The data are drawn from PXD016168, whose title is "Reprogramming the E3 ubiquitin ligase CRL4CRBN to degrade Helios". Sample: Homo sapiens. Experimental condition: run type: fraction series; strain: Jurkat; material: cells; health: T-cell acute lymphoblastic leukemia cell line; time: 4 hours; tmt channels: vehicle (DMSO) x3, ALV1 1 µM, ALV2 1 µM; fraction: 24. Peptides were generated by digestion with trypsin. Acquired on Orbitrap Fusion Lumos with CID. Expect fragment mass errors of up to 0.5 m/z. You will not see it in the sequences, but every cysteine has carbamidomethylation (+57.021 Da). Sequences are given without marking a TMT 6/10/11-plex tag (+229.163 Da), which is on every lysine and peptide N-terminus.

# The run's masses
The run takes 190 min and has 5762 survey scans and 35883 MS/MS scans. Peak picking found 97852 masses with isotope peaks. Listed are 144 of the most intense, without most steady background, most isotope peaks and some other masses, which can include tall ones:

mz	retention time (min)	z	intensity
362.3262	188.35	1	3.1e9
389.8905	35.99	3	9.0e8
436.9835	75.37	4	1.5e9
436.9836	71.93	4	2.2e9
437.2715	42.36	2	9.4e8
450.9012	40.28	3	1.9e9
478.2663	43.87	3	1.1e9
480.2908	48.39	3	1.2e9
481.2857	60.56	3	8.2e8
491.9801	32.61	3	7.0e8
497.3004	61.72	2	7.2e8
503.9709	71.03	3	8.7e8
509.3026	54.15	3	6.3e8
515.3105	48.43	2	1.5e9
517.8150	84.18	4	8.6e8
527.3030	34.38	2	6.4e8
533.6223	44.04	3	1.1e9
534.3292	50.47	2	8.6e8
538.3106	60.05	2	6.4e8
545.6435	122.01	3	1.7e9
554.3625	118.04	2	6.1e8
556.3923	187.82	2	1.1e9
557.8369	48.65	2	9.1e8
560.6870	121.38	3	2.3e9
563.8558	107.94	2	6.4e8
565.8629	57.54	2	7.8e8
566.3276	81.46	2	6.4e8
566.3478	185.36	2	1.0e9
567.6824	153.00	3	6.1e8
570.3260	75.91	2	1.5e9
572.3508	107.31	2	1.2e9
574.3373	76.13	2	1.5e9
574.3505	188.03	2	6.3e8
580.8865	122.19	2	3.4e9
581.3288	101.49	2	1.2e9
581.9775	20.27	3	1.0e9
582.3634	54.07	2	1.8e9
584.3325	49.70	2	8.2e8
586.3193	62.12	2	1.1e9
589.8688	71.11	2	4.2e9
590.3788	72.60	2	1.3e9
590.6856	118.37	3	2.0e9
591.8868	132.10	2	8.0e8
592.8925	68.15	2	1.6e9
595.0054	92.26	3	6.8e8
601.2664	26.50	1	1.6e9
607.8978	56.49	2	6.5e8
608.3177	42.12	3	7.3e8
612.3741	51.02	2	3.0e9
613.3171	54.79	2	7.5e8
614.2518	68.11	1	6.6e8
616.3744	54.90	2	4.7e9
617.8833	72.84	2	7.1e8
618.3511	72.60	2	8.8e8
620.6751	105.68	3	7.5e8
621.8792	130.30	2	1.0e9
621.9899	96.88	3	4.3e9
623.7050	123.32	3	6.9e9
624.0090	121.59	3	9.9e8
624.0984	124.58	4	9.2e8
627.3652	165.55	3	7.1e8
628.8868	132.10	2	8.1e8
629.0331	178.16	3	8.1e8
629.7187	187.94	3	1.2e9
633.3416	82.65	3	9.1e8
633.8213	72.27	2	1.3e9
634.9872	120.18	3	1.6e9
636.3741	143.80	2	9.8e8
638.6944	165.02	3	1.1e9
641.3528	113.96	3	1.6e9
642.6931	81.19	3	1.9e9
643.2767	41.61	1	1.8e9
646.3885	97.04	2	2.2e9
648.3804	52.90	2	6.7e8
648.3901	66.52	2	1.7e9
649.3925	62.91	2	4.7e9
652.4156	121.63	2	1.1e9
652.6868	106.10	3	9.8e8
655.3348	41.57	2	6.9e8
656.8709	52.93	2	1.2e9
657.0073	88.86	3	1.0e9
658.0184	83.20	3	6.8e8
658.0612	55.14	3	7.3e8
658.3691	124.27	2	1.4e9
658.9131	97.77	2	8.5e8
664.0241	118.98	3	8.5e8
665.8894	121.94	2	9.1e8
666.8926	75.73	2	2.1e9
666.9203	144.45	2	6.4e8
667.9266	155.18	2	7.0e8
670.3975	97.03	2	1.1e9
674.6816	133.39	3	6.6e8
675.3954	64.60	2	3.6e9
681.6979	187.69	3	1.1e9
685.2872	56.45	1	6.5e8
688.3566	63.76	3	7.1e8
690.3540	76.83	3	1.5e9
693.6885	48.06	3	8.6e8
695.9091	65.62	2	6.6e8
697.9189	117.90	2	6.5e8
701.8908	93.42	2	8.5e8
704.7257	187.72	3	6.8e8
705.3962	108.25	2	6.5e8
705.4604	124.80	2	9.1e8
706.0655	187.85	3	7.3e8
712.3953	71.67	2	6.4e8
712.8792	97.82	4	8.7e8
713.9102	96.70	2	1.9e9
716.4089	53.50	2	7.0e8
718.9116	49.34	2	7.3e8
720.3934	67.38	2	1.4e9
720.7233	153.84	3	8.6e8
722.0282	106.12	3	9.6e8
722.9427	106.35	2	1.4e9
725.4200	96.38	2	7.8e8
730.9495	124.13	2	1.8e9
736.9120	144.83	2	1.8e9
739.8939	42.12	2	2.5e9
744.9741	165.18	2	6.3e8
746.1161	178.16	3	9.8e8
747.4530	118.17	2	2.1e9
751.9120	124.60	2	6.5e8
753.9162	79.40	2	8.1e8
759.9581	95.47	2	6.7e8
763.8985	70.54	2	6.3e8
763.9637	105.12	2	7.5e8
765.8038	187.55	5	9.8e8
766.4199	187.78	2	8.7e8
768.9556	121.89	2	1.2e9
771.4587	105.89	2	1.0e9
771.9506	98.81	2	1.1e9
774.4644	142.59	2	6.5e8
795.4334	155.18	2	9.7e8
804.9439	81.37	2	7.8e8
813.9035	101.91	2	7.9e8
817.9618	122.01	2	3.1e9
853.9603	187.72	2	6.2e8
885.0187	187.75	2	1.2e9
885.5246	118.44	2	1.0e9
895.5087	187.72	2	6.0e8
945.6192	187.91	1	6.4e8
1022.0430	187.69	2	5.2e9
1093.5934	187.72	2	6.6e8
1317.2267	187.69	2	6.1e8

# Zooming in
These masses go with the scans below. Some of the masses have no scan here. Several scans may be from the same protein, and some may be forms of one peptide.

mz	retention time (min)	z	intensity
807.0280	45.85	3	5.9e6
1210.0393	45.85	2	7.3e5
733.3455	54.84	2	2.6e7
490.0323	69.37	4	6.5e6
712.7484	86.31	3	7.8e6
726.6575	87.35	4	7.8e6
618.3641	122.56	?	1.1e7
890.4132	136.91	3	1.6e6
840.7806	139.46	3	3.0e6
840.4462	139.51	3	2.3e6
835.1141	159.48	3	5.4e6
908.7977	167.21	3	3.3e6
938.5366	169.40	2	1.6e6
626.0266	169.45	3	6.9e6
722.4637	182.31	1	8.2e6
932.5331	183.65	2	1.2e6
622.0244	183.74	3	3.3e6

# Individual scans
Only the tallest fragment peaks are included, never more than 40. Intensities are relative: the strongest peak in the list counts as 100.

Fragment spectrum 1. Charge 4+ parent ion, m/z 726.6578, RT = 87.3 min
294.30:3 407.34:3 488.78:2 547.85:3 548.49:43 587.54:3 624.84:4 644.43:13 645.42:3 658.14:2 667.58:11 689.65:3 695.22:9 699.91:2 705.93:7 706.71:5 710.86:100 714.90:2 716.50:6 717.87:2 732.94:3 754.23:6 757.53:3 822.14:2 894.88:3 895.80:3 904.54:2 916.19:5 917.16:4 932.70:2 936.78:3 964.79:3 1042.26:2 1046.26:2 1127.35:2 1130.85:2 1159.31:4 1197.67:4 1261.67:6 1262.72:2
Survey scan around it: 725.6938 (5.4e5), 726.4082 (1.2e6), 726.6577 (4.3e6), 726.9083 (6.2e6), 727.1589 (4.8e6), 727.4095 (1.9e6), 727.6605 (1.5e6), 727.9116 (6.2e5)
Best hit: KPEYPKPDTQQM[Oxidation]IPFQPR
Estimated confidence: very high, 99%
Source protein: Cleavage stimulation factor subunit 3 (CSTF3, Q12996)
Fragment ions:
mz,ion
294.30,b1^2+
407.34,b3^2+
488.78,b4^2+
548.49,b8^3+
587.54,b1
644.43,y5
645.42,y5 iso1
667.58,b2-NH3 or b11^3+
710.86,b12-H2O^3+ or b12-NH3^3+
757.53,y6
822.14,b8^2+
904.54,y7
916.19,y13^2+
936.78,b10^2+
964.79,y14^2+
1046.26,y15^2+
1159.31,y17^2+
1261.67,y10
1262.72,y10 iso1

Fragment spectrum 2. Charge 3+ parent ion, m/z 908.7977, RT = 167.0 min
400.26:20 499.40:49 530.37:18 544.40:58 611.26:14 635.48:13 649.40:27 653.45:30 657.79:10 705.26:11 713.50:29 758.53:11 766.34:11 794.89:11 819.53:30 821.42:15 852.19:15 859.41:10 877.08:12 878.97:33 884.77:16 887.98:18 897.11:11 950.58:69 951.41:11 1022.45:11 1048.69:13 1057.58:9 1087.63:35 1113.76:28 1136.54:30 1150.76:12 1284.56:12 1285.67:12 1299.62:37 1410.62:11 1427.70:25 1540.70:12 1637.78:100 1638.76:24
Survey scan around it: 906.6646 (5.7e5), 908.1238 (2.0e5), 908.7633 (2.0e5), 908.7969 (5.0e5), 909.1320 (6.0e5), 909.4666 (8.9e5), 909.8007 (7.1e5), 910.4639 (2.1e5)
Best hit: AVVPGPAEHPLQYNYTFWYSR
Estimated confidence: very high, 99%
Source protein: Eukaryotic translation initiation factor 4E type 2 (EIF4E2, O60573)
Fragment ions:
mz,ion
400.26,b2
499.40,b3
544.40,b9^2+
611.26,y4
635.48,b5-H2O or y14^3+
649.40,b11^2+
653.45,b5
713.50,b12^2+
758.53,y5
794.89,b13^2+
819.53,y12^2+
821.42,b7
852.19,b14^2+
859.41,y6
878.97,y13-H2O^2+
887.98,y13^2+
950.58,b8
951.41,b8 iso1
1022.45,y7
1048.69,b17-H2O^2+
1057.58,b17^2+
1087.63,b9
1113.76,y18^2+
1136.54,y8
1150.76,b18^2+
1299.62,y9
1410.62,y10-NH3
1427.70,y10
1540.70,y11
1637.78,y12
1638.76,y12 iso1

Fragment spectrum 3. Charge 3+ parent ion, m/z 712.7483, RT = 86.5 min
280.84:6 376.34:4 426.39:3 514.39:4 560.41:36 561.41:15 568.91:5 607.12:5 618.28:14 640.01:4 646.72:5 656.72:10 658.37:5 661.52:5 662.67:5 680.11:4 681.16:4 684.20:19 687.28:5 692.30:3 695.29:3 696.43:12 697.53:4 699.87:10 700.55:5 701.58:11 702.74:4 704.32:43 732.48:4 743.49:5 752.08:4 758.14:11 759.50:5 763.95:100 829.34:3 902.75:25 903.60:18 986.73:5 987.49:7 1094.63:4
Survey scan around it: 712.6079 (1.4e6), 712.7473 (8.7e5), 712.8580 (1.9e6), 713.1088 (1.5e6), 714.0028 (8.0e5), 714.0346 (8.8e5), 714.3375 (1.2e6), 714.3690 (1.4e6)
Best hit: AVNSHLLGNVGINNQK
Estimated confidence: high, 90%
Source protein: Golgin-45 (BLZF1, Q9H2G9)
Fragment ions:
mz,ion
376.34,y1
426.39,b6^2+
514.39,b3
618.28,y3
699.87,y11^2+
732.48,y4
902.75,y6
903.60,y6 iso1

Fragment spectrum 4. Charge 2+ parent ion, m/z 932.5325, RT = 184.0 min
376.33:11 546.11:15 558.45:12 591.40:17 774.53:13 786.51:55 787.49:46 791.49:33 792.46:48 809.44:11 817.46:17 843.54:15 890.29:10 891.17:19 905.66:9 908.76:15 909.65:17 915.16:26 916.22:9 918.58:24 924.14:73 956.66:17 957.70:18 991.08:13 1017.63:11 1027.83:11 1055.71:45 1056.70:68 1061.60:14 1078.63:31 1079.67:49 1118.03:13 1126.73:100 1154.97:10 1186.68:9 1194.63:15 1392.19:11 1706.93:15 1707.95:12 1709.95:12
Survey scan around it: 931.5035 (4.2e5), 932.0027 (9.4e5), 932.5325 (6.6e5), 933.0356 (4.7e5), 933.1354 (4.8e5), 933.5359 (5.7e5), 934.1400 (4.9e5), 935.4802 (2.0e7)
Best hit: SIQLDGLVW[Dioxidation]GASK
Estimated confidence: high, 90%
Source protein: Elongation factor 1-delta (EEF1D, P29692)
Fragment ions:
mz,ion
376.33,y1
558.45,b3
591.40,y4
774.53,y12^2+
786.51,b5
791.49,y5-H2O
792.46,y5-NH3
809.44,y5
843.54,b6
908.76,y6
956.66,b7
1055.71,b8
1061.60,y8-NH3
1078.63,y8

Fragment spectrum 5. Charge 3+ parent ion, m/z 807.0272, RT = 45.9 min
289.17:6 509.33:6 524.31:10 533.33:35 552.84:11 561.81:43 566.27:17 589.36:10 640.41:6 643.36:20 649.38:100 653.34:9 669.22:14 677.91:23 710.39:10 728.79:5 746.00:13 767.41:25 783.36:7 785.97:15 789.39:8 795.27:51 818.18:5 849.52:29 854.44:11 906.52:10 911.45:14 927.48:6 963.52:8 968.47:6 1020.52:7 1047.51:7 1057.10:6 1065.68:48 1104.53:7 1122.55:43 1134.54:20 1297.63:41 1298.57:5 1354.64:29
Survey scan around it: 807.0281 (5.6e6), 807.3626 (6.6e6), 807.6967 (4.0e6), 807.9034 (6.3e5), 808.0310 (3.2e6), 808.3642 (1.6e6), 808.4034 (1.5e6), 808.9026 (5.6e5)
Best hit: NMGGPYGGGNYGPGGSGGSGGYGGR
Estimated confidence: very high, 99%
Source protein: Heterogeneous nuclear ribonucleoproteins A2/B1 (HNRNPA2B1, P22626)
Fragment ions:
mz,ion
289.17,y3
509.33,y5
524.31,y13-H2O^2+
533.33,y13^2+
552.84,y14-H2O^2+
561.81,y14^2+
566.27,y6
589.36,b4
643.36,y15^2+
649.38,b11^2+
653.34,y7
677.91,b12^2+
710.39,y8
728.79,y17^2+
746.00,b14-H2O^2+
767.41,y9
783.36,b15^2+
785.97,y19^2+
849.52,b6
854.44,y10
906.52,b7
911.45,y11
927.48,b19^2+
963.52,b8
968.47,y12
1020.52,b9
1047.51,y13-H2O
1057.10,b22-H2O^2+
1065.68,y13 or b22^2+
1104.53,y14-H2O
1122.55,y14
1134.54,b10
1297.63,b11
1298.57,b11 iso1
1354.64,b12

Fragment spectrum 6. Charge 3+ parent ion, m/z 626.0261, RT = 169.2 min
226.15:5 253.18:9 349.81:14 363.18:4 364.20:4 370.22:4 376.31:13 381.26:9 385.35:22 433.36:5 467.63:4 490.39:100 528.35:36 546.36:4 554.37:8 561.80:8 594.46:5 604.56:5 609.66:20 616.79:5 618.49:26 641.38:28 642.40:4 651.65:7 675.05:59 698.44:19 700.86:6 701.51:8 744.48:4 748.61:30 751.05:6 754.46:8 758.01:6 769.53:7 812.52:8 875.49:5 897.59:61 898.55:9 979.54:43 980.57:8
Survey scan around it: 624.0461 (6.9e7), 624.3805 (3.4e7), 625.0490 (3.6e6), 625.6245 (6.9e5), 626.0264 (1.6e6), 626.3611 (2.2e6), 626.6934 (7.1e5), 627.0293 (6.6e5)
Best hit: QGILGAQPQLIFQPH
Estimated confidence: very high, 99%
Source protein: Cell cycle and apoptosis regulator protein 2 (CCAR2, Q8N163)
Fragment ions:
mz,ion
253.18,y2
349.81,b5^2+
363.18,y3-H2O
364.20,y3-NH3
381.26,y3
385.35,b6^2+
490.39,y8^2+
528.35,b3 or y4
554.37,y9^2+
561.80,b9^2+
618.49,y11^2+ or b10^2+
641.38,y5
642.40,y5 iso1
675.05,y12^2+ or b11^2+
698.44,b5
748.61,b12^2+
754.46,y6
769.53,b6
812.52,b13^2+
897.59,b7
898.55,b7 iso1
979.54,y8
980.57,y8 iso1

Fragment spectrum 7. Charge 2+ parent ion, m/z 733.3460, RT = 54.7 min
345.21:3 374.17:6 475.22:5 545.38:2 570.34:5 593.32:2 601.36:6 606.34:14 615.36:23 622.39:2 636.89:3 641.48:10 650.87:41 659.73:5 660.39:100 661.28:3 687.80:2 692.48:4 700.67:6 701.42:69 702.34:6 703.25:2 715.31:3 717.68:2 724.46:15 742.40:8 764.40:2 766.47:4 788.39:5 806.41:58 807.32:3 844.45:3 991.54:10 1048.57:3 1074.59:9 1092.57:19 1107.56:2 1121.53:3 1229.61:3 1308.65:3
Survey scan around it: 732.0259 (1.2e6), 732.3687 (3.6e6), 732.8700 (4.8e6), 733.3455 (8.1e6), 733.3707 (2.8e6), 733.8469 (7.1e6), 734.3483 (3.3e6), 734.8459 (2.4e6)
Best hit: DSLDPSFTHAM[Oxidation]
Estimated confidence: very high, 99%
Source protein: KH domain-containing, RNA-binding, signal transduction-associated protein 1 (KHDRBS1, Q07666)
Fragment ions:
mz,ion
345.21,b1
374.17,y3
475.22,y4
545.38,b3
606.34,b9-H2O^2+
615.36,b9^2+
622.39,y5
650.87,b10^2+
660.39,b4
661.28,b4 iso1
724.46,parent-H2O^2+
788.39,y7-H2O
806.41,y7
807.32,y7 iso1
844.45,b6
991.54,b7
1074.59,b8-H2O
1092.57,b8
1121.53,y10
1229.61,b9

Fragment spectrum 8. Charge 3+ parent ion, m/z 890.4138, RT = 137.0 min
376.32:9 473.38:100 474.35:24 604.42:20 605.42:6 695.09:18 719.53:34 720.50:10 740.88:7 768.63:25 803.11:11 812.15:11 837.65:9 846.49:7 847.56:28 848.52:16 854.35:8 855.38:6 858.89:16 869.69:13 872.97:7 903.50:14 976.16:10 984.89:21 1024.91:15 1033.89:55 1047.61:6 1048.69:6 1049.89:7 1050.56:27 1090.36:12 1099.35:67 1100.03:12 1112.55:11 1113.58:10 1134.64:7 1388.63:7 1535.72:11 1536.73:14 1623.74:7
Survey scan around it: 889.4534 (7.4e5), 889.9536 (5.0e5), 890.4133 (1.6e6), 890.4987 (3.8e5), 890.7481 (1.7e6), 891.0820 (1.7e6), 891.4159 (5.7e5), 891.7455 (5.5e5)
Best hit: SVASNQS[Phospho]EM[Oxidation]EFSSLQDMPK
Estimated confidence: low, 40%
Next best: SVAS[Phospho]NQSEM[Oxidation]EFSSLQDMPK - very low, 30%; S[Phospho]VASNQSEM[Oxidation]EFSSLQDMPK - very low, 20%
Source protein: Cell cycle and apoptosis regulator protein 2 (CCAR2, Q8N163)
Fragment ions (first sequence):
mz,ion
376.32,y1
473.38,y2
474.35,y2 iso1
604.42,y3
605.42,y3 iso1
695.09,b10^2+
719.53,y4
720.50,y4 iso1
768.63,b11^2+
803.11,b12-H2O^2+
812.15,b12^2+
846.49,b13-H2O^2+
847.56,y5
848.52,y5 iso1
976.16,b15^2+
984.89,b16-H3PO4^2+
1033.89,b16^2+
1047.61,y7
1049.89,b17-H3PO4^2+
1099.35,b17^2+
1112.55,b8
1134.64,y8
1388.63,b10
1535.72,b11

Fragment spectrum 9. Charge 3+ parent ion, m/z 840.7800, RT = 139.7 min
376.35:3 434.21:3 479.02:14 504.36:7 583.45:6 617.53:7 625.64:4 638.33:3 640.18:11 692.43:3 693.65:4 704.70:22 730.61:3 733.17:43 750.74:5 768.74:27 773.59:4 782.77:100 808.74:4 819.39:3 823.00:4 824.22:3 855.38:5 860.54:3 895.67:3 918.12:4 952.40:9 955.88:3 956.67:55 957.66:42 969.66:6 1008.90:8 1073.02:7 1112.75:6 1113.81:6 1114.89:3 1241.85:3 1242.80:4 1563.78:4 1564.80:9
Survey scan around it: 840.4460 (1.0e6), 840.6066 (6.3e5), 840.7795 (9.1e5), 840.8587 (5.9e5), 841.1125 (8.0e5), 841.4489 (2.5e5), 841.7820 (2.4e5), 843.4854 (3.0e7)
Best hit: DYHNTSM[Oxidation]ALEGVPELLQK picked at isotope +1
Estimated confidence: moderate, 80%
Next best: DYHN[Deamidated]TSM[Oxidation]ALEGVPELLQK - very low, 15%
Source protein: Ankyrin repeat domain-containing protein 13A (ANKRD13A, Q8IZ07)
Fragment ions (first sequence):
mz,ion
376.35,y1
479.02,y6^2+
504.36,y2
583.45,b8^2+
617.53,y3
640.18,b9^2+
704.70,b10^2+ or y11-H2O^2+
730.61,y4
733.17,b11^2+
773.59,b12-H2O^2+
782.77,b12^2+
860.54,b5
895.67,b14^2+
952.40,b15^2+
956.67,y6
957.66,y6 iso1
1008.90,b16^2+
1112.75,y8
1241.85,y9
1563.78,b12

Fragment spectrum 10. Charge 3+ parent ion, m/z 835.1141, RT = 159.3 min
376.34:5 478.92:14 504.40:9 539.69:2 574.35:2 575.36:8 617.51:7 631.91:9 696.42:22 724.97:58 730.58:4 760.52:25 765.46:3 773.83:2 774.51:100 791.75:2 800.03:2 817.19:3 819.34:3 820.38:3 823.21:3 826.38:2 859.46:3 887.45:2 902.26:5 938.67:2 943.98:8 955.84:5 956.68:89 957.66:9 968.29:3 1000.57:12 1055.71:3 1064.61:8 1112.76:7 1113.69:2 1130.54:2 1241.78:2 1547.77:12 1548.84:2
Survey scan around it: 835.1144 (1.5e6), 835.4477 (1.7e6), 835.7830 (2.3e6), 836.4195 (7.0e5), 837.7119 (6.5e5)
Best hit: DYHNTSMALEGVPELLQK
Estimated confidence: very high, 99%
Source protein: Ankyrin repeat domain-containing protein 13A (ANKRD13A, Q8IZ07)
Fragment ions:
mz,ion
376.34,y1
478.92,y6^2+
504.40,y2
575.36,b8^2+
617.51,y3
631.91,b9^2+
696.42,b10^2+
724.97,b11^2+
730.58,y4
765.46,b12-H2O^2+
774.51,b12^2+
859.46,y5
887.45,b14^2+
943.98,b15^2+
956.68,y6
957.66,y6 iso1
1000.57,b16^2+
1055.71,y7
1064.61,b17^2+
1112.76,y8
1113.69,y8 iso1
1241.78,y9
1547.77,b12
1548.84,b12 iso1

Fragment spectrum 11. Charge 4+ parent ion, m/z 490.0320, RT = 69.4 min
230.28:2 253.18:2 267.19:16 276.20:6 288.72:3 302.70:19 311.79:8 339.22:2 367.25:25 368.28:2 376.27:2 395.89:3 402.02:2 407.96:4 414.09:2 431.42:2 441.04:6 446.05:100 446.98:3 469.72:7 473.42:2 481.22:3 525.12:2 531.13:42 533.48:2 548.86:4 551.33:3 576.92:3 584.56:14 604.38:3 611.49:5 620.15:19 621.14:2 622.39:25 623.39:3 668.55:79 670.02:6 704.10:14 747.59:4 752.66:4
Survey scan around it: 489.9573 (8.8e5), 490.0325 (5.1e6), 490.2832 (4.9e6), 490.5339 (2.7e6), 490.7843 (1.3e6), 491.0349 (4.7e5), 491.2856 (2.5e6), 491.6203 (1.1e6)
Best hit: HPSAPAALRPNWALAR
Estimated confidence: very high, 99%
Source protein: E3 ubiquitin-protein ligase TRIM4 (TRIM4, Q9C037)
Fragment ions:
mz,ion
267.19,b3-H2O^2+
302.70,b4-H2O^2+
339.22,a1
367.25,b1
368.28,b1 iso1
446.05,y12^3+
531.13,y15^3+
548.86,y9^2+
551.33,b3
584.56,y10^2+
604.38,b4-H2O
620.15,y11^2+
622.39,b4
623.39,b4 iso1
668.55,y12^2+
704.10,y13^2+
747.59,y14^2+

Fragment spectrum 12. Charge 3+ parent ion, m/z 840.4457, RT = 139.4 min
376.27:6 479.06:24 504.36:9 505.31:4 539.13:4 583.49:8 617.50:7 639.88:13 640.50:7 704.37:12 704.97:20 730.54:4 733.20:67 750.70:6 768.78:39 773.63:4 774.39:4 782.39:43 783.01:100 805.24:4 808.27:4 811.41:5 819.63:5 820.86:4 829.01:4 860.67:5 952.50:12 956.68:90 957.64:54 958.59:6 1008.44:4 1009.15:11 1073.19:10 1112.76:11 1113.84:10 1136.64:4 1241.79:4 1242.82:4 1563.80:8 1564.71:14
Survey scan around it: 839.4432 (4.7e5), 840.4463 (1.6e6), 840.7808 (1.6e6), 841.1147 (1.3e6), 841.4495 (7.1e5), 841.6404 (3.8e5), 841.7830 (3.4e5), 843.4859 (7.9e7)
Compared with scan 10, the neutral mass is about 15.99 Da heavier. Recurring here: that scan's y1, y2, y3, y4, y6, y6^2+, y8 and y9. Moved by the same mass, divided by the ion's charge: scan 10's b8^2+ to 583.49, b9^2+ to 639.88, b10^2+ to 704.37, b11^2+ to 733.20, b12 to 1563.80.
Best hit: DYHNTSM[Oxidation]ALEGVPELLQK
Estimated confidence: very high, 99%
Source protein: Ankyrin repeat domain-containing protein 13A (ANKRD13A, Q8IZ07)
Fragment ions:
mz,ion
376.27,y1
479.06,y6^2+
504.36,y2
583.49,b8^2+
617.50,y3
639.88,b9^2+
704.37,b10^2+
730.54,y4
733.20,b11^2+
773.63,b12-H2O^2+
782.39,b12^2+
956.68,y6
957.64,y6 iso1
1008.44,b16^2+
1112.76,y8
1241.79,y9
1563.80,b12

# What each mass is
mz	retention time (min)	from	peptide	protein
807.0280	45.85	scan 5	NMGGPYGGGNYGPGGSGGSGGYGGR	HNRNPA2B1
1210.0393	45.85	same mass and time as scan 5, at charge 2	NMGGPYGGGNYGPGGSGGSGGYGGR	HNRNPA2B1
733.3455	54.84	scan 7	DSLDPSFTHAM[Oxidation]	KHDRBS1
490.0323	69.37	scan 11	HPSAPAALRPNWALAR	TRIM4
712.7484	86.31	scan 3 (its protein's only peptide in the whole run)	AVNSHLLGNVGINNQK	BLZF1 (rests on one peptide)
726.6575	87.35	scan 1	KPEYPKPDTQQM[Oxidation]IPFQPR	CSTF3
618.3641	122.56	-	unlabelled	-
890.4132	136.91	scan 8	SVASNQS[Phospho]EM[Oxidation]EFSSLQDMPK (site uncertain)	CCAR2
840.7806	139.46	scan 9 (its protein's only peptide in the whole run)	DYHNTSM[Oxidation]ALEGVPELLQK picked at isotope +1 (uncertain)	ANKRD13A (rests on one peptide)
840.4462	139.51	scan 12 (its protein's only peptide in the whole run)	DYHNTSM[Oxidation]ALEGVPELLQK	ANKRD13A (rests on one peptide)
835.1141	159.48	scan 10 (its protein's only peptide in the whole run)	DYHNTSMALEGVPELLQK	ANKRD13A (rests on one peptide)
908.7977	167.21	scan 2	AVVPGPAEHPLQYNYTFWYSR	EIF4E2
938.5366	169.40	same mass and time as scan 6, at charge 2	QGILGAQPQLIFQPH	CCAR2
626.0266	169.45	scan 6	QGILGAQPQLIFQPH	CCAR2
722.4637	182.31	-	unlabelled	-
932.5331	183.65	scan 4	SIQLDGLVW[Dioxidation]GASK	EEF1D
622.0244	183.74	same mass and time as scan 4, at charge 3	SIQLDGLVW[Dioxidation]GASK	EEF1D

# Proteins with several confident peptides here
- Scans 6 and 8: 2 peptides of Cell cycle and apoptosis regulator protein 2 (CCAR2, Q8N163). These scans cover residues 139-153 and 675-693 of its 923 residues.